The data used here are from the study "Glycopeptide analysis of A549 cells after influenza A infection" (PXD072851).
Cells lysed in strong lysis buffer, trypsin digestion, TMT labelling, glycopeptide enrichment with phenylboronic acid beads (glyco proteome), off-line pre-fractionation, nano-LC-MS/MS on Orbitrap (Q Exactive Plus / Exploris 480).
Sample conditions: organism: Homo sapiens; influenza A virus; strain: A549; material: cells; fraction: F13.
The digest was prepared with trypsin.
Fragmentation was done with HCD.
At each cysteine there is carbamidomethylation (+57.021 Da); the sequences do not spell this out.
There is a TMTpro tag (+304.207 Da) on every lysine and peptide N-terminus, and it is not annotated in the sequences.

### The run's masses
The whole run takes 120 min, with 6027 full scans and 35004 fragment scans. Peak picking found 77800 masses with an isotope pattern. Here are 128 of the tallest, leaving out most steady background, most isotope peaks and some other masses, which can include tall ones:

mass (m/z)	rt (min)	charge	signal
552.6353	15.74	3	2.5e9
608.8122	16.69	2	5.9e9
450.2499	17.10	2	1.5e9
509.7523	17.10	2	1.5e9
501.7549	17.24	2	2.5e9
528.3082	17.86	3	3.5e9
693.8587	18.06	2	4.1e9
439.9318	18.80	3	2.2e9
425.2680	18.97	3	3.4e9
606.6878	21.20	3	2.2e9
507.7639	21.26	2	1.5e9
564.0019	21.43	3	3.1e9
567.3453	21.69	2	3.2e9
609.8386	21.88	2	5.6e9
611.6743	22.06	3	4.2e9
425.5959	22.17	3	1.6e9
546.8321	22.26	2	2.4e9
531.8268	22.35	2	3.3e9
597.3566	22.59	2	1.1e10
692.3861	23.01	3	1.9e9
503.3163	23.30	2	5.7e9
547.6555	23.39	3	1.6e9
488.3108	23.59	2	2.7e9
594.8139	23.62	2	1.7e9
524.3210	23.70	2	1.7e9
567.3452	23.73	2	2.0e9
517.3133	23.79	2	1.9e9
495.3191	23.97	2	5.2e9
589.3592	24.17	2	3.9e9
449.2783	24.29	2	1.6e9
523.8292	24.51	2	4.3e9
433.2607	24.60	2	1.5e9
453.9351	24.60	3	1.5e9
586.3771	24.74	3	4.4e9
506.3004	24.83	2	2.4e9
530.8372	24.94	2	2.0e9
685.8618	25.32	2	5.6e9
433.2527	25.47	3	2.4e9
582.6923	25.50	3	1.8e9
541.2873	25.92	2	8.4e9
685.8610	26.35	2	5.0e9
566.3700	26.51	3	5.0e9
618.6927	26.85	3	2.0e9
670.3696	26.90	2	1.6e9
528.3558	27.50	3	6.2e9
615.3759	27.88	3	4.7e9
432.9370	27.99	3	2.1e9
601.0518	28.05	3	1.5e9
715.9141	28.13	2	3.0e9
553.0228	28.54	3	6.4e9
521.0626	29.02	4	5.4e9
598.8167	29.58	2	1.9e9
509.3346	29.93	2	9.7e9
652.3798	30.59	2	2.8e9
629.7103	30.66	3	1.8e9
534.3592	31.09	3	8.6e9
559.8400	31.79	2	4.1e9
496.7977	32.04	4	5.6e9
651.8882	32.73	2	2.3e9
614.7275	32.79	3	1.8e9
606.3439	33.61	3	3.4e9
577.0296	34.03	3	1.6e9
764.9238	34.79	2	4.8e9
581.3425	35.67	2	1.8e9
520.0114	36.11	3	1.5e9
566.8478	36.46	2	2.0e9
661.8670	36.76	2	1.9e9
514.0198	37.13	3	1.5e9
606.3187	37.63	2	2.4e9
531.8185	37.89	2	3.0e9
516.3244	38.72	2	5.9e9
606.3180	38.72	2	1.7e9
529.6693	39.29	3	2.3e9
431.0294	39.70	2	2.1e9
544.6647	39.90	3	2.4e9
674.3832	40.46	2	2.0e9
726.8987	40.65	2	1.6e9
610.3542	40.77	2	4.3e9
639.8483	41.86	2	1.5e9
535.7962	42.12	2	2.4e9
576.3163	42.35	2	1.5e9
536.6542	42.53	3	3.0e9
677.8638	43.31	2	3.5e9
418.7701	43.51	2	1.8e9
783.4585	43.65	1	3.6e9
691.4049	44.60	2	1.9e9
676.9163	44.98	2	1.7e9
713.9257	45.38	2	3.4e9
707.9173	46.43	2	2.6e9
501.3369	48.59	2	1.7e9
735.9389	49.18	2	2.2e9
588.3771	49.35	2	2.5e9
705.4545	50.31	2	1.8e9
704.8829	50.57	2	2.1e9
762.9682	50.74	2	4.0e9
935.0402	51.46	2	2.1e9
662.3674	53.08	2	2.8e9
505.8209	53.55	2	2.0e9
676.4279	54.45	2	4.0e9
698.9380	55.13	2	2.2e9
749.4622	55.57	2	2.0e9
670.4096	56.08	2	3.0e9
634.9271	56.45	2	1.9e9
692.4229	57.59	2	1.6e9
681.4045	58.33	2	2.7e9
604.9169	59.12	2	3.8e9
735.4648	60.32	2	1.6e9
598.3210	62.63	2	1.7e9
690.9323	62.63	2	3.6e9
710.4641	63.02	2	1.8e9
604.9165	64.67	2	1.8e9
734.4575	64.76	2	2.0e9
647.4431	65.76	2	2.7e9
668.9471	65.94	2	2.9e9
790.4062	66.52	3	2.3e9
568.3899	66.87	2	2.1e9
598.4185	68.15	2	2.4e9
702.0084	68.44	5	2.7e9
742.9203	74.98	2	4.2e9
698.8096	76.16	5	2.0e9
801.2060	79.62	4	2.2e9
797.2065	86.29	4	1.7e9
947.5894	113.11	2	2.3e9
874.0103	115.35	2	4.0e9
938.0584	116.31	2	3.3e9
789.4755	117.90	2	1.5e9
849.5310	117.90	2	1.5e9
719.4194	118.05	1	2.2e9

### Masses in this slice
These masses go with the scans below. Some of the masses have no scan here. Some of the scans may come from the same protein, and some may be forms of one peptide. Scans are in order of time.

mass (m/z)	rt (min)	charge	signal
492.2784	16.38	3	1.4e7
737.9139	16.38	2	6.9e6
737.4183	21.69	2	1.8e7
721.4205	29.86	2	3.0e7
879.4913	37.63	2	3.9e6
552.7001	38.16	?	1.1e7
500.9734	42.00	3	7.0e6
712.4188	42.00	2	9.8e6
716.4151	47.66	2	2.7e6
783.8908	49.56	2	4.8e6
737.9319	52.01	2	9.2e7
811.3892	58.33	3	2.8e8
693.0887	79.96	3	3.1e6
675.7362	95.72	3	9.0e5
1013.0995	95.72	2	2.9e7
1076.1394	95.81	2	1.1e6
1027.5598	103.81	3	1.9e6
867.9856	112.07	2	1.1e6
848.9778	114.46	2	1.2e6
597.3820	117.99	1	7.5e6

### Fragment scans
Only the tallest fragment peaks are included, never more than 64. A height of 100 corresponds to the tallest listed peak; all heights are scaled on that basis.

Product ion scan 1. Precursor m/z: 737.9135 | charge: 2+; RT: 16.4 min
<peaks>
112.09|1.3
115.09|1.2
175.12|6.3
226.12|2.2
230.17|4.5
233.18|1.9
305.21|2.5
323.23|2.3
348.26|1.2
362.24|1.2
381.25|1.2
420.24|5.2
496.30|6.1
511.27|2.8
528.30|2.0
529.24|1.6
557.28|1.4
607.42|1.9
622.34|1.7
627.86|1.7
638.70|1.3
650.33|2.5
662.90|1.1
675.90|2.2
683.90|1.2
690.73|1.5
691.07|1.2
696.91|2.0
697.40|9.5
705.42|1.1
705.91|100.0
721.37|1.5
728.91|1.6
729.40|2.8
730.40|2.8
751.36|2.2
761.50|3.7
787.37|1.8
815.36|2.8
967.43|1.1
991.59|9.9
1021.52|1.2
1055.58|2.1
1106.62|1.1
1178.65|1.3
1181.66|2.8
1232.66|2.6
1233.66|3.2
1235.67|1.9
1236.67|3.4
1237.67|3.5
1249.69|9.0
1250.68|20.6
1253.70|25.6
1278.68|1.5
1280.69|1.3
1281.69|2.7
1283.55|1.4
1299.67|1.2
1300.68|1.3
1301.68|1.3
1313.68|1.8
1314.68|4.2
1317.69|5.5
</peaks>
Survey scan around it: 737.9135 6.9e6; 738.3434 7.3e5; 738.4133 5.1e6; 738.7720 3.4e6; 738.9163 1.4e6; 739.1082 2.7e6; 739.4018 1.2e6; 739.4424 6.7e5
Fragment assignments: 175.12 (y1+ +R); 607.42 (y2+ +K); 1055.58 (y6+); 528.30 (y6++); 420.24 (b1+ +D); 650.33 (b3+ +TE); 721.37 (b4+ +A); 761.50 (y4-CH4SO+); 991.59 (y6-CH4SO+); 496.30 (y6-CH4SO++); 622.34 (a3+); 705.91 (precursor-CH4SO++); 728.91 (precursor-H2O++); 729.40 (precursor-NH3++); 112.09 (Imm-R-NH3); 305.21 (cleaved tag)
Top hit: DTEAM[Oxidation]KR
Assignment confidence: 0.90

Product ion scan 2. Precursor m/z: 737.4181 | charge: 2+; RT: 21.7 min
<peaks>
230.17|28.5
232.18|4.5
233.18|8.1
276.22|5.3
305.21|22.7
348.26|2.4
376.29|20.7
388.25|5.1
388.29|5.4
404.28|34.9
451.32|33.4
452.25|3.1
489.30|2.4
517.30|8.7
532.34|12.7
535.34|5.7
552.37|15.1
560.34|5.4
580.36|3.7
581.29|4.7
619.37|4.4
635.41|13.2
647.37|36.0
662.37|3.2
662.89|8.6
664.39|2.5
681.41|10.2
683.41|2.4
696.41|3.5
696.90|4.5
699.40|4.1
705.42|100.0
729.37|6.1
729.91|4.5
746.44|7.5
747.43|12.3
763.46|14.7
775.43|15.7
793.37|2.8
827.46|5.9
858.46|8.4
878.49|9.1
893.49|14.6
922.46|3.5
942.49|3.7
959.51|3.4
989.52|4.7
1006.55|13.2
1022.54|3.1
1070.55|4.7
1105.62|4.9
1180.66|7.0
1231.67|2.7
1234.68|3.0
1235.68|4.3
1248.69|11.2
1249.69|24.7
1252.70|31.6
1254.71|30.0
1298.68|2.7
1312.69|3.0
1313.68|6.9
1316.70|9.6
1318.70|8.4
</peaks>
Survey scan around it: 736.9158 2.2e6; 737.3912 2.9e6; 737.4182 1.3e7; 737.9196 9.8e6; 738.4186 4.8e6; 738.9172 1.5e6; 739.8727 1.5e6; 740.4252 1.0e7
Fragment assignments: 451.32 (y1+ +K); 552.37 (y2+ +T); 699.40 (y3+ +M[Oxidation]); 827.46 (y4+ +Q); 942.49 (y5+ +D); 1070.55 (y6+ +Q); 404.28 (b1+ +V); 532.34 (b2+ +Q); 647.37 (b3+ +D); 775.43 (b4+ +Q); 922.46 (b5+ +M[Oxidation]); 535.34 (y2-NH3+); 635.41 (y3-CH4SO+); 763.46 (y4-CH4SO+); 878.49 (y5-CH4SO+); 1006.55 (y6-CH4SO+); 858.46 (b5-CH4SO+); 959.51 (b6-CH4SO+); 376.29 (a1+); 619.37 (a3+); 747.43 (a4+); 705.42 (precursor-CH4SO++); 305.21 (cleaved tag)
Top hit: VQDQM[Oxidation]TK
Assignment confidence: 0.99

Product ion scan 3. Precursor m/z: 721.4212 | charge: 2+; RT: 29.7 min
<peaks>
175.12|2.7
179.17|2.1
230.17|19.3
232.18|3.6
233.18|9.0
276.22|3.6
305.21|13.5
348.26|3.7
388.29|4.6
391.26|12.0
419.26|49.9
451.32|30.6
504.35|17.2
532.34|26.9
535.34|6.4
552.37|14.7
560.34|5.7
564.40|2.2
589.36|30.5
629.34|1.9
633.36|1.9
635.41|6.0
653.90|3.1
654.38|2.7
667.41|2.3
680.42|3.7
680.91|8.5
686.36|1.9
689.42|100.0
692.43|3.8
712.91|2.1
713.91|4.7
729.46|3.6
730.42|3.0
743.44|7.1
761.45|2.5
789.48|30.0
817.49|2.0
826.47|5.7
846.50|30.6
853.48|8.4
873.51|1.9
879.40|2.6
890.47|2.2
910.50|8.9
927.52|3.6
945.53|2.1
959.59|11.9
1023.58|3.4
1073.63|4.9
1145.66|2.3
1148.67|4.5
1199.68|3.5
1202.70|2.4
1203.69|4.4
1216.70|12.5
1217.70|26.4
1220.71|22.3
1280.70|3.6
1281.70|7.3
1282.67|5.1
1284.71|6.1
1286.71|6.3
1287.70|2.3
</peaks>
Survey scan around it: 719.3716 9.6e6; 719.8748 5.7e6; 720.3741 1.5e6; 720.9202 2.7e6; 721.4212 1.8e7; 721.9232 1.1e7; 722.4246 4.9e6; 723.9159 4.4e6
Fragment assignments: 451.32 (y1+ +K); 552.37 (y2+ +T); 853.48 (y5+ +PGM[Oxidation]); 910.50 (y6+ +G); 1023.58 (y7+ +L); 419.26 (b1+ +N); 532.34 (b2+ +L); 589.36 (b3+ +G); 743.44 (b5+ +PG); 890.47 (b6+ +M[Oxidation]); 535.34 (y2-NH3+); 635.41 (y3-CH4SO+); 692.43 (y4-CH4SO+); 789.48 (y5-CH4SO+); 846.50 (y6-CH4SO+); 959.59 (y7-CH4SO+); 826.47 (b6-CH4SO+); 927.52 (b7-CH4SO+); 391.26 (a1+); 504.35 (a2+); 689.42 (precursor-CH4SO++); 712.91 (precursor-NH3++); 305.21 (cleaved tag)
Top hit: NLGPGM[Oxidation]TK
Assignment confidence: 0.99

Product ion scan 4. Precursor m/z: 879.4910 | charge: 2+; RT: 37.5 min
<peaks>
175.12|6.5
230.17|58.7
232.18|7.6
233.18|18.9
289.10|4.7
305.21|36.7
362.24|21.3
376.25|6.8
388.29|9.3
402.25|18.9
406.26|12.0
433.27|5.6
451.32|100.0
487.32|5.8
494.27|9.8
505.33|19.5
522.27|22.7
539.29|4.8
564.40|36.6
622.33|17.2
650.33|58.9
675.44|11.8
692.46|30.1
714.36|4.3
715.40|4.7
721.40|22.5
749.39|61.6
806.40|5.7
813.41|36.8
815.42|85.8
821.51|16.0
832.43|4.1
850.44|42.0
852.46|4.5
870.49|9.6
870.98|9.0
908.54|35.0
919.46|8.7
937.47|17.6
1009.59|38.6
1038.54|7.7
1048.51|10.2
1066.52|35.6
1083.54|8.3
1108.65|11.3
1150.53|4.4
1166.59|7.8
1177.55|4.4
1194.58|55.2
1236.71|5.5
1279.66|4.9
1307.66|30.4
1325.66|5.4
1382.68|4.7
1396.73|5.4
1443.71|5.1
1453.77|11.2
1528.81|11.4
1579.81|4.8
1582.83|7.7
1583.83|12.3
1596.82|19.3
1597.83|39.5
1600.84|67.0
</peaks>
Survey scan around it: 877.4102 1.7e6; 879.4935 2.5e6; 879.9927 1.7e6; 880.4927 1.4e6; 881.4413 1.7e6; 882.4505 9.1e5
Fragment assignments: 451.32 (y1+ +K); 564.40 (y2+ +I); 692.46 (y3+ +Q); 821.51 (y4+ +E); 908.54 (y5+ +S); 1009.59 (y6+ +T); 1108.65 (y7+ +V); 1236.71 (y8+ +Q); 1396.73 (y9+ +C); 362.24 (b1+ +G); 522.27 (b2+ +C); 650.33 (b3+ +Q); 749.39 (b4+ +V); 850.44 (b5+ +T); 937.47 (b6+ +S); 1066.52 (b7+ +E); 1194.58 (b8+ +Q); 1307.66 (b9+ +I); 675.44 (y3-NH3+); 832.43 (b5-H2O+); 919.46 (b6-H2O+); 1048.51 (b7-H2O+); 1177.55 (b8-NH3+); 494.27 (a2+); 622.33 (a3+); 721.40 (a4+); 1166.59 (a8+); 1279.66 (a9+); 870.49 (precursor-H2O++); 870.98 (precursor-NH3++); 289.10 (int(CQ)); 305.21 (cleaved tag)
Top hit: GCQVTSEQIK
Assignment confidence: 0.99

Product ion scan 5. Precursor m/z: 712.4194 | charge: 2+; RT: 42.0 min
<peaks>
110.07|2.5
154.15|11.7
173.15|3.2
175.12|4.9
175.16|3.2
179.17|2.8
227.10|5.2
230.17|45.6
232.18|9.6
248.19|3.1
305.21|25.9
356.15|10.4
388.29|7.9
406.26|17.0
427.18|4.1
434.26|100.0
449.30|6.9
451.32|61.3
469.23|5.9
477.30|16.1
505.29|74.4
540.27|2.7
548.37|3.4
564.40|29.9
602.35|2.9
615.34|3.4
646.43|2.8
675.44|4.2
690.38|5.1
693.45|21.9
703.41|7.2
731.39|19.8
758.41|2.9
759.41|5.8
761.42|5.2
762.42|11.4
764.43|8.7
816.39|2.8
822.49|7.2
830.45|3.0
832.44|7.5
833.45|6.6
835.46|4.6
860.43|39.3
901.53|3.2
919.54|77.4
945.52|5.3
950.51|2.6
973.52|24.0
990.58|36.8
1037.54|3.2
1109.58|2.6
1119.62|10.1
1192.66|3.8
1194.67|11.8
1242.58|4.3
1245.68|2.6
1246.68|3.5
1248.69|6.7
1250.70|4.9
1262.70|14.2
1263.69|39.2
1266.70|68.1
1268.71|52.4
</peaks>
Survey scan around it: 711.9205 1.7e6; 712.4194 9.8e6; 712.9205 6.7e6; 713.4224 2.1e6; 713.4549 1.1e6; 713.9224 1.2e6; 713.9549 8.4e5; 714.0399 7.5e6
Fragment assignments: 451.32 (y1+ +K); 564.40 (y2+ +L); 693.45 (y3+ +E); 822.49 (y4+ +E); 919.54 (y5+ +P); 990.58 (y6+ +A); 434.26 (b1+ +E); 505.29 (b2+ +A); 602.35 (b3+ +P); 731.39 (b4+ +E); 860.43 (b5+ +E); 973.52 (b6+ +L); 675.44 (y3-H2O+); 901.53 (y5-H2O+); 406.26 (a1+); 477.30 (a2+); 832.44 (a5+); 945.52 (a6+); 227.10 (int(PE)); 356.15 (int(PEE)); 427.18 (int(APEE)); 469.23 (int(PEEL)); 305.21 (cleaved tag)
Top hit: EAPEELK
Assignment confidence: 0.99

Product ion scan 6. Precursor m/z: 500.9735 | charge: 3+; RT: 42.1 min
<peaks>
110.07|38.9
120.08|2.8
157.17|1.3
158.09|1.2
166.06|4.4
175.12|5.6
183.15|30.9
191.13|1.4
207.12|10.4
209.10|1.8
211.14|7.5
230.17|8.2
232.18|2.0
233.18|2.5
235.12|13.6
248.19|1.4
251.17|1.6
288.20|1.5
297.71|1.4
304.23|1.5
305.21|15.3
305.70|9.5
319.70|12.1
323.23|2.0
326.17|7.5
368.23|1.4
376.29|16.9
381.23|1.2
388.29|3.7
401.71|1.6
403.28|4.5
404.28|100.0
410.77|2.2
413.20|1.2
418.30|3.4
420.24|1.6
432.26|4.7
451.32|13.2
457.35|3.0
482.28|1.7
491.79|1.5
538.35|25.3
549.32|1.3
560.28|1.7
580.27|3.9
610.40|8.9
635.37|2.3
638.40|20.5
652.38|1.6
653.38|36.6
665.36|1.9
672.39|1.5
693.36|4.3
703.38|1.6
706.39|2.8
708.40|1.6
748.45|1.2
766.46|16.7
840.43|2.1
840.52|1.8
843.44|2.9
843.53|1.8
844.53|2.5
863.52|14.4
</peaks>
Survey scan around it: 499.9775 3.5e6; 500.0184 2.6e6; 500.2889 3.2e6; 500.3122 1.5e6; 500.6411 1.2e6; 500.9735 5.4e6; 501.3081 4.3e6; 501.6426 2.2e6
Fragment assignments: 451.32 (y1+ +K); 538.35 (y2+ +S); 653.38 (y3+ +D); 766.46 (y4+ +L); 863.52 (y5+ +P); 432.26 (y5++); 549.32 (y7++ +PH); 404.28 (b1+ +V); 638.40 (b3+ +PH); 319.70 (b3++); 368.23 (b4++ +P); 482.28 (b6++ +LD); 635.37 (y3-H2O+); 748.45 (y4-H2O+); 491.79 (y6-H2O++); 376.29 (a1+); 610.40 (a3+); 183.15 (int(PL-CO)); 207.12 (int(PH-CO)); 211.14 (int(PL)); 235.12 (int(PH)); 326.17 (int(PLD)); 413.20 (int(PLDS)); 560.28 (int(PHPLD)); 110.07 (Imm-H); 305.21 (cleaved tag)
Top hit: VPHPLDSK
Assignment confidence: 0.99

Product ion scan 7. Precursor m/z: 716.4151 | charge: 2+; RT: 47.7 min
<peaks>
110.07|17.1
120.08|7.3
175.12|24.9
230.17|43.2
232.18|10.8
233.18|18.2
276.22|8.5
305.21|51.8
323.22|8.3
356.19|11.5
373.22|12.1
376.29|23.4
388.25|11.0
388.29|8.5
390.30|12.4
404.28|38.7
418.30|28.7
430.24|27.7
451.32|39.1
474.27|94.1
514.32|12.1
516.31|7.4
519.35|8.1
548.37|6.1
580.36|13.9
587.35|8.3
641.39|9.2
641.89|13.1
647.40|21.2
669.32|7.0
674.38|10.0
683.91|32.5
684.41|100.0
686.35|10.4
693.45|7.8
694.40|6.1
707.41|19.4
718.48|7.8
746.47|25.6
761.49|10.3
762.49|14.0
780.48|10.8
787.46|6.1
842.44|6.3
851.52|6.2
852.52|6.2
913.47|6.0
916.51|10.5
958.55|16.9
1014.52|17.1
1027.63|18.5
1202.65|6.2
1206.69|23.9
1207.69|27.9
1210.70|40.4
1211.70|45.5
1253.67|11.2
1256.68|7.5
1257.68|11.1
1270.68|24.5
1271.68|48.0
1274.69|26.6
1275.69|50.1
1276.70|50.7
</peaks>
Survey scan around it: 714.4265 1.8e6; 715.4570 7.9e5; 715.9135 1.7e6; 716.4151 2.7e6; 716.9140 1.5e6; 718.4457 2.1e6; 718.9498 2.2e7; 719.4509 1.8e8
Fragment assignments: 175.12 (y1+ +R); 373.22 (y3+ +PT); 474.27 (y4+ +T); 686.35 (y6+ +PD); 842.44 (y8+ +GV); 913.47 (y9+ +A); 1014.52 (y10+ +T); 418.30 (b1+ +L); 519.35 (b2+ +T); 647.40 (b4+ +AG); 746.47 (b5+ +V); 958.55 (b7+ +PD); 356.19 (y3-NH3+); 669.32 (y6-NH3+); 390.30 (a1+); 718.48 (a5+); 707.41 (precursor-H2O++); 305.21 (cleaved tag)
Top hit: LTAGVPDTPTR
Assignment confidence: 0.90

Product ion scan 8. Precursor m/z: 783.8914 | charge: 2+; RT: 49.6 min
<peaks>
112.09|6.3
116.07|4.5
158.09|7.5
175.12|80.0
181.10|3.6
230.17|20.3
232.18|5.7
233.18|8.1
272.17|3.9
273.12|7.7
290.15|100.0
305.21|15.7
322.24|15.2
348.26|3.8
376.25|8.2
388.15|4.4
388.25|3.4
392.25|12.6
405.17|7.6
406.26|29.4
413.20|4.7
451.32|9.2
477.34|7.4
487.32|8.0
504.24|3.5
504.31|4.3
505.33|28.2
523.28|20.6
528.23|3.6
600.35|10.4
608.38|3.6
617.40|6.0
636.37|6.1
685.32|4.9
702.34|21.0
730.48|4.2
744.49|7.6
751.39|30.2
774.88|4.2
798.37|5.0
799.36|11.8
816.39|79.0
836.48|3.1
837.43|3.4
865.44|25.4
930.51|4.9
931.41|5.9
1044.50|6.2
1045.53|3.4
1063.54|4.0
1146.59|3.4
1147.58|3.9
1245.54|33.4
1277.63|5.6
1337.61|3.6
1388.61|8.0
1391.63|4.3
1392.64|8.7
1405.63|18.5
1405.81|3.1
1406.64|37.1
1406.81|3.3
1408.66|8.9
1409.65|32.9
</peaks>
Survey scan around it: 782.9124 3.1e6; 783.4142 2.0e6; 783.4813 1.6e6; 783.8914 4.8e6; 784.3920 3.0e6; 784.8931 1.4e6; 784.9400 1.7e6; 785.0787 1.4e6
Fragment assignments: 175.12 (y1+ +R); 290.15 (y2+ +D); 405.17 (y3+ +D); 504.24 (y4+ +V); 702.34 (y6+ +PT); 816.39 (y7+ +N); 931.41 (y8+ +D); 1044.50 (y9+ +I); 523.28 (b1+ +W[Dioxidation]); 636.37 (b2+ +I); 751.39 (b3+ +D); 865.44 (b4+ +N); 1063.54 (b6+ +PT); 1277.63 (b8+ +VD); 158.09 (y1-NH3+); 273.12 (y2-NH3+); 388.15 (y3-NH3+); 685.32 (y6-NH3+); 798.37 (y7-H2O+); 799.36 (y7-NH3+); 1045.53 (b6-H2O+); 608.38 (a2+); 774.88 (precursor-H2O++); 413.20 (int(PTVD)); 528.23 (int(PTVDD)); 112.09 (Imm-R-NH3); 305.21 (cleaved tag)
Top hit: W[Dioxidation]IDNPTVDDR
Assignment confidence: 0.90

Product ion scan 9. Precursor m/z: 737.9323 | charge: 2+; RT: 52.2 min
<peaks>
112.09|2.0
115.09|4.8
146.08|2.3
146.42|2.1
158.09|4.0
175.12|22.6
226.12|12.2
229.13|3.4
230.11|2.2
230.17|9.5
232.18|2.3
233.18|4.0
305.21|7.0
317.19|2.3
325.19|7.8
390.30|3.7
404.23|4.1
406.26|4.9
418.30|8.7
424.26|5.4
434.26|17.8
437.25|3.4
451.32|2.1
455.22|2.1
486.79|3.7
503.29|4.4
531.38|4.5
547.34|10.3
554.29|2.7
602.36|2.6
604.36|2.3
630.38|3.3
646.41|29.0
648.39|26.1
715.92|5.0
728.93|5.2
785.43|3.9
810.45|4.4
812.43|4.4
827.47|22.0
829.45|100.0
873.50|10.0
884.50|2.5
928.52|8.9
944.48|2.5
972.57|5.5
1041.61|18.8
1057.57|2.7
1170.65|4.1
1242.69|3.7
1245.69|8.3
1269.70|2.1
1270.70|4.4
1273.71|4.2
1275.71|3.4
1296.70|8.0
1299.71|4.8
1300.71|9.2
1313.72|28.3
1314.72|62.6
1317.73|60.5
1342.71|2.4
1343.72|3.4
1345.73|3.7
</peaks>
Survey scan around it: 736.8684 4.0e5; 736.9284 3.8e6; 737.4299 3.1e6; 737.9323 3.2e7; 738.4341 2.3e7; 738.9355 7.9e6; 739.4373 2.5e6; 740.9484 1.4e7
Fragment assignments: 175.12 (y1+ +R); 317.19 (y3+ +AA); 404.23 (y4+ +S); 503.29 (y5+ +V); 602.36 (y6+ +V); 827.47 (y8+ +PQ); 928.52 (y9+ +T); 1041.61 (y10+ +L); 434.26 (b1+ +E); 547.34 (b2+ +L); 648.39 (b3+ +T); 873.50 (b5+ +PQ); 972.57 (b6+ +V); 158.09 (y1-NH3+); 229.13 (y2-NH3+); 810.45 (y8-NH3+); 630.38 (b3-H2O+); 406.26 (a1+); 728.93 (precursor-H2O++); 230.11 (int(SAA)); 325.19 (int(PQV)); 424.26 (int(PQVV)); 112.09 (Imm-R-NH3); 305.21 (cleaved tag)
Top hit: ELTPQVVSAAR
Assignment confidence: 0.99

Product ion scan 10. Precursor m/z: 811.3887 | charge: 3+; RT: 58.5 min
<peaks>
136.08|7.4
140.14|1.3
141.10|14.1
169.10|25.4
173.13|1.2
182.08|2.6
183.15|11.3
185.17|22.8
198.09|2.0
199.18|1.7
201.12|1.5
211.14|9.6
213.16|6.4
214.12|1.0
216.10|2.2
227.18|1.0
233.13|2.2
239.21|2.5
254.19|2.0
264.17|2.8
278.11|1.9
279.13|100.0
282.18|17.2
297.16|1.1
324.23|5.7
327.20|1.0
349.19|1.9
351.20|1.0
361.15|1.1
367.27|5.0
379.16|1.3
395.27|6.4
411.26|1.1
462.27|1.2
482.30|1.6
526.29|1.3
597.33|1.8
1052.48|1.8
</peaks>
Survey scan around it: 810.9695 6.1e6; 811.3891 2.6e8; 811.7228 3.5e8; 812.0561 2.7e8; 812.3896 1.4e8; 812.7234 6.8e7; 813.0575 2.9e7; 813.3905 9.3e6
Fragment assignments: -
Top hit: no reliable match

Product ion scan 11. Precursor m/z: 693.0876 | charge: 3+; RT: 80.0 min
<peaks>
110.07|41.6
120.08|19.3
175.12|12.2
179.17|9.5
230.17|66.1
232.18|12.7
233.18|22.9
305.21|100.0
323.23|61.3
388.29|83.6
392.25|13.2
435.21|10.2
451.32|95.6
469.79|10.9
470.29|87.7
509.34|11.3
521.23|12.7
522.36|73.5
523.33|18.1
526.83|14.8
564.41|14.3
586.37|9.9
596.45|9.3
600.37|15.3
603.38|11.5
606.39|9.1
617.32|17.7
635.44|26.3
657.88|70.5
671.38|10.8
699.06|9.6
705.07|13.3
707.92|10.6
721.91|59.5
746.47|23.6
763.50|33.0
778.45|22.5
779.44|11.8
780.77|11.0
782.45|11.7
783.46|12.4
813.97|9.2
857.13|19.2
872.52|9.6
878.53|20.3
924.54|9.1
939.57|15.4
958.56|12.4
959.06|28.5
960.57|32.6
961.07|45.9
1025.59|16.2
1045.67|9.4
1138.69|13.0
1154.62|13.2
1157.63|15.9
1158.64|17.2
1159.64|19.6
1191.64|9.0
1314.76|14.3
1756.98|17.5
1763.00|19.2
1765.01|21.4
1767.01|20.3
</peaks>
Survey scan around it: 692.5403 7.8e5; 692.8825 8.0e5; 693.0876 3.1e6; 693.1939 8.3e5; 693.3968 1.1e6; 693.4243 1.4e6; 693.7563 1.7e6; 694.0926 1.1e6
Fragment assignments: 451.32 (y1+ +K); 522.36 (y2+ +A); 635.44 (y3+ +L); 763.50 (y4+ +Q); 878.53 (y5+ +D); 1025.59 (y6+ +F); 1138.69 (y7+ +I); 392.25 (b1+ +S); 939.57 (b3+ +KD); 470.29 (b3++); 526.83 (b4++ +I); 600.37 (b5++ +F); 1314.76 (b6+ +D); 657.88 (b6++); 721.91 (b7++ +Q); 778.45 (b8++ +L); 813.97 (b9++ +A); 746.47 (y4-NH3+); 120.08 (Imm-F); 305.21 (cleaved tag)
Top hit: SKDIFDQLAK
Assignment confidence: 0.99

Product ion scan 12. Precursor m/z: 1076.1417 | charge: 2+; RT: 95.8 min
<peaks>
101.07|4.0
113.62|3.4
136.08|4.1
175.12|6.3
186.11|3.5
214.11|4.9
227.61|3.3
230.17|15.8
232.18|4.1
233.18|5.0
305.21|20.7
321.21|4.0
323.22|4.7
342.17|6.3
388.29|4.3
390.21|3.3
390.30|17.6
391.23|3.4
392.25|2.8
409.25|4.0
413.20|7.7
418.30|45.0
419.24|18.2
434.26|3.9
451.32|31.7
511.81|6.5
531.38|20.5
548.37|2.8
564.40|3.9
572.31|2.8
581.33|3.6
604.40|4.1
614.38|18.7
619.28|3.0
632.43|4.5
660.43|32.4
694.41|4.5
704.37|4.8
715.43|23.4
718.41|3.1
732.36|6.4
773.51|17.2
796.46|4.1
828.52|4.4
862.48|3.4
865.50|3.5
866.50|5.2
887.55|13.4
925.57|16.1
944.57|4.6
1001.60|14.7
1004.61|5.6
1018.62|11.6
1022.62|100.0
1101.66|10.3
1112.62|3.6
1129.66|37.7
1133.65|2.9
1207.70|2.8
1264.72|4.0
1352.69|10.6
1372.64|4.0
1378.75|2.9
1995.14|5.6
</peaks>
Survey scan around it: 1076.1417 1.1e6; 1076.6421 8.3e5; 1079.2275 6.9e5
Fragment assignments: 451.32 (y1+ +K); 614.38 (y2+ +Y); 715.43 (y3+ +T); 828.52 (y4+ +L); 925.57 (y5+ +P); 1022.62 (y6+ +P); 1207.70 (y8+ +GQ); 1264.72 (y9+ +G); 418.30 (b1+ +I); 531.38 (b2+ +I); 660.43 (b3+ +E); 773.51 (b4+ +L); 887.55 (b5+ +N); 944.57 (b6+ +G); 1001.60 (b7+ +G); 1129.66 (b8+ +Q); 1004.61 (y6-H2O+); 1133.65 (y7-NH3+); 1112.62 (b8-NH3+); 390.30 (a1+); 632.43 (a3+); 1101.66 (a8+); 409.25 (int(PPLT)); 572.31 (int(PPLTY)); 101.07 (Imm-Q); 136.08 (Imm-Y); 305.21 (cleaved tag)
Top hit: IIELNGGQPPLTYK
Assignment confidence: 0.99

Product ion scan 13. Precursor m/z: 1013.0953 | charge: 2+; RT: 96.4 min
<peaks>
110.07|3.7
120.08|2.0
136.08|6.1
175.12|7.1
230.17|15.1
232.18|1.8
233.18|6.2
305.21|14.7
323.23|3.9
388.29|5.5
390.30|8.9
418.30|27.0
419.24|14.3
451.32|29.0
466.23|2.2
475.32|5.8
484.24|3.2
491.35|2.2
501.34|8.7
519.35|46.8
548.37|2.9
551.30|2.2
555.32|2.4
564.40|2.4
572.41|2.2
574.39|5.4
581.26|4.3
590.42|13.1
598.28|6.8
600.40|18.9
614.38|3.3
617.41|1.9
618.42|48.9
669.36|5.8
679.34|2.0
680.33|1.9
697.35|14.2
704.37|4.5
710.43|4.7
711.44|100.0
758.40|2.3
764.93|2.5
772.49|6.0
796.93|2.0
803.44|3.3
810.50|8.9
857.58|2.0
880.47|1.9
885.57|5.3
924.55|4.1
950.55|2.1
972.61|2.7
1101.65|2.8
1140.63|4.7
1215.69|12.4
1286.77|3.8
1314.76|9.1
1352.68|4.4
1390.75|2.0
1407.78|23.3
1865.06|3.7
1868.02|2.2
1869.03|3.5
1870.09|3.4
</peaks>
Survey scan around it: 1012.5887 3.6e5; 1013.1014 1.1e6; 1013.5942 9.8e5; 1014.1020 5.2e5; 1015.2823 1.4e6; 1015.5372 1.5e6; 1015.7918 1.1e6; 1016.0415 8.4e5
Fragment assignments: 451.32 (y1+ +K); 614.38 (y2+ +Y); 711.44 (y3+ +P); 810.50 (y4+ +V); 924.55 (y5+ +N); 1140.63 (y7+ +SE); 1407.78 (y10+ +PGL); 418.30 (b1+ +L); 519.35 (b2+ +T); 618.42 (b3+ +V); 772.49 (b5+ +PG); 885.57 (b6+ +L); 972.61 (b7+ +S); 1101.65 (b8+ +E); 1215.69 (b9+ +N); 1314.76 (b10+ +V); 1390.75 (y10-NH3+); 501.34 (b2-H2O+); 600.40 (b3-H2O+); 390.30 (a1+); 491.35 (a2+); 590.42 (a3+); 857.58 (a6+); 1286.77 (a10+); 484.24 (int(PGLSE)); 598.28 (int(PGLSEN)); 136.08 (Imm-Y); 305.21 (cleaved tag)
Top hit: LTVPGLSENVPYK
Assignment confidence: 0.99

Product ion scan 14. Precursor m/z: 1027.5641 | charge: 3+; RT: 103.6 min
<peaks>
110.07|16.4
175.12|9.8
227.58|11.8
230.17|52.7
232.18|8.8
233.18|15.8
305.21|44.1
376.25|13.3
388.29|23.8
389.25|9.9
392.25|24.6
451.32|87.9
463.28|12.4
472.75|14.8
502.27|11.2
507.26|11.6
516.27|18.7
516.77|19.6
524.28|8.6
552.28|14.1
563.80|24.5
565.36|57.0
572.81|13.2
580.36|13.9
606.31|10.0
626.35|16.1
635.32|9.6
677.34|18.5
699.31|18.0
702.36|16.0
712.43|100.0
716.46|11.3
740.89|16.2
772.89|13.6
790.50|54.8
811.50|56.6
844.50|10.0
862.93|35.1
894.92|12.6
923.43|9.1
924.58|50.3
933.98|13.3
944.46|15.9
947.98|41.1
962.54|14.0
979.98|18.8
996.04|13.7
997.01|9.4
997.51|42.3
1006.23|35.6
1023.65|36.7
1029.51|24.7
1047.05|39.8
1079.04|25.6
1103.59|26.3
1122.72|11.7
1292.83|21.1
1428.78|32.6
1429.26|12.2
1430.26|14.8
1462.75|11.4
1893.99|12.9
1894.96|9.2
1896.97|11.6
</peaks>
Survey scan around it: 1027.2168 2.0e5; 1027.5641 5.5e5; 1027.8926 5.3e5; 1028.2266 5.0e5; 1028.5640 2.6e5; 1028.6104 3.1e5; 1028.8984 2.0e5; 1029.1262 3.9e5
Fragment assignments: 451.32 (y1+ +K); 565.36 (y2+ +N); 712.43 (y3+ +F); 811.50 (y4+ +V); 924.58 (y5+ +L); 1023.65 (y6+ +V); 1122.72 (y7+ +V); 1292.83 (y9+ +GL); 392.25 (b1+ +S); 552.28 (b2+ +C); 699.31 (b3+ +M[Oxidation]); 772.89 (b8++); 894.92 (b10++ +ED); 923.43 (b11++ +G); 979.98 (b12++ +L); 1029.51 (b13++ +V); 1079.04 (b14++ +V); 635.32 (b3-CH4SO+); 524.28 (a2+); 1006.23 (precursor-CH4SO+++); 305.21 (cleaved tag)
Top hit: SCM[Oxidation]PSNKDEDGLVVLVFNK
Assignment confidence: 0.99

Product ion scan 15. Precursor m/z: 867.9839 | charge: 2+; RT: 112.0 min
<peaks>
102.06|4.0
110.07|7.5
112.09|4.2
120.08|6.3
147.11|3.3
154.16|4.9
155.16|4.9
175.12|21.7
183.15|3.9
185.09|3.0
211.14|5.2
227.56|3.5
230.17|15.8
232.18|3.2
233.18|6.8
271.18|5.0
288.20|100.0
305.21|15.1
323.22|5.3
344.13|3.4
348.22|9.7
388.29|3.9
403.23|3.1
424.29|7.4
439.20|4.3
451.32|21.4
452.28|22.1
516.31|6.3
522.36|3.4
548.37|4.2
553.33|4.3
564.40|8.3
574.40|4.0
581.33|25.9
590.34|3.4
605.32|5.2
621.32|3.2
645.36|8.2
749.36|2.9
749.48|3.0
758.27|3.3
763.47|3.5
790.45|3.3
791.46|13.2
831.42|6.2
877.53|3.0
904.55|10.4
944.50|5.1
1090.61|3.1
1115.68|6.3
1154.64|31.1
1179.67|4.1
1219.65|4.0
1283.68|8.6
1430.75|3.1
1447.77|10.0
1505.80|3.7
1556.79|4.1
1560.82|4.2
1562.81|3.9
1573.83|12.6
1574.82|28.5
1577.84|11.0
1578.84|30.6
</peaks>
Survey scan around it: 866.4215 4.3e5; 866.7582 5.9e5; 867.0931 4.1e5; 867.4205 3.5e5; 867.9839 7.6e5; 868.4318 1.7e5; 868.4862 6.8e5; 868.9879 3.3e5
Fragment assignments: 175.12 (y1+ +R); 288.20 (y2+ +L); 403.23 (y3+ +D); 516.31 (y4+ +L); 645.36 (y5+ +E); 831.42 (y7+ +GE); 944.50 (y8+ +L); 1154.64 (y10+ +PL); 1283.68 (y11+ +E); 452.28 (b1+ +F); 581.33 (b2+ +E); 791.46 (b4+ +PL); 904.55 (b5+ +L); 1090.61 (b7+ +GE); 1219.65 (b8+ +E); 1447.77 (b10+ +LD); 271.18 (y2-NH3+); 424.29 (a1+); 553.33 (a2+); 763.47 (a4+); 183.15 (int(PL-CO)); 211.14 (int(PL)); 102.06 (Imm-E); 112.09 (Imm-R-NH3); 120.08 (Imm-F); 305.21 (cleaved tag)
Top hit: FEPLLGEELDLR
Assignment confidence: 0.99

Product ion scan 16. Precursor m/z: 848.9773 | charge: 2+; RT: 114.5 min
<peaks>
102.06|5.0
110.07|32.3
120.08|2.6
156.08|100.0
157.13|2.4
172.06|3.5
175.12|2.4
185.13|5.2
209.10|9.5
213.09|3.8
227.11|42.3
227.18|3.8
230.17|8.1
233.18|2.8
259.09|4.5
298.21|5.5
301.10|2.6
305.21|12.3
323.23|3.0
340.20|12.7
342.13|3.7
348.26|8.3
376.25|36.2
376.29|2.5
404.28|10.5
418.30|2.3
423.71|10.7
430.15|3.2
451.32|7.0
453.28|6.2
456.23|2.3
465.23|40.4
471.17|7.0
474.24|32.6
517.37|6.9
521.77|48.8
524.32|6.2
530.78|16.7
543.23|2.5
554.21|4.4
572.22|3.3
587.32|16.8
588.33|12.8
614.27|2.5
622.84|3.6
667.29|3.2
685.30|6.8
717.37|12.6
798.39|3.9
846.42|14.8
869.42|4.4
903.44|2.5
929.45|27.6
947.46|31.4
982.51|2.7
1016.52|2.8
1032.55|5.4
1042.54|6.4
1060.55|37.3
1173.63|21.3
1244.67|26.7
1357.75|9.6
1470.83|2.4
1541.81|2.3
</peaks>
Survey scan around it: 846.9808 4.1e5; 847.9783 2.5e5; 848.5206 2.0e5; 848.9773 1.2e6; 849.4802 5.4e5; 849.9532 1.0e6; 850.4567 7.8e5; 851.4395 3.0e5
Fragment assignments: -
Top hit: none found

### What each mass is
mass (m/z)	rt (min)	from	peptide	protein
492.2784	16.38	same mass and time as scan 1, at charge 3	DTEAM[Oxidation]KR	VCL
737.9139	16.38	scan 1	DTEAM[Oxidation]KR	VCL
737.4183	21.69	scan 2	VQDQM[Oxidation]TK	NUP54
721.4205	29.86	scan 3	NLGPGM[Oxidation]TK	VCL
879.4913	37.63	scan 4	GCQVTSEQIK	FBXO38
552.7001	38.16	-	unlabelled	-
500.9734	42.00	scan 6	VPHPLDSK	MED13L
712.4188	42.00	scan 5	EAPEELK	MED13L
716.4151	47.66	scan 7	LTAGVPDTPTR	ITGB4
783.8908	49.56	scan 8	W[Dioxidation]IDNPTVDDR	VCL
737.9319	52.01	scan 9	ELTPQVVSAAR	VCL
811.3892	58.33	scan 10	unlabelled	-
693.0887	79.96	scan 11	SKDIFDQLAK	MCM3
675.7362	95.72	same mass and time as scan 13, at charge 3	LTVPGLSENVPYK	ITGB4
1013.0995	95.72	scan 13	LTVPGLSENVPYK	ITGB4
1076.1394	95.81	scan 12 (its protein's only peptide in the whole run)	IIELNGGQPPLTYK	CRY1 (rests on one peptide)
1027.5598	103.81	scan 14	SCM[Oxidation]PSNKDEDGLVVLVFNK	NUP54
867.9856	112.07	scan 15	FEPLLGEELDLR	ITGB4
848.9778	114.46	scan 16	unlabelled	-
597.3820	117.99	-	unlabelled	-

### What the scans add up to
- Scans 1, 3, 8 and 9: 4 peptides of Vinculin (VCL, P18206). These scans cover residues 163-170, 262-268, 503-512 and 670-680 of its 1134 residues.
- Scans 2 and 14: 2 peptides of Nucleoporin p54 (NUP54, Q7Z3B4). These scans cover residues 179-197 and 339-345 of its 507 residues.
- Scans 5 and 6: 2 peptides of Mediator of RNA polymerase II transcription subunit 13-like (MED13L, Q71F56). These scans cover residues 2085-2091 and 2153-2160 of its 2210 residues.
- Scans 7, 13 and 15: 3 peptides of Integrin beta-4 (ITGB4, P16144). These scans cover residues 1375-1386, 1523-1533 and 1701-1713 of its 1822 residues.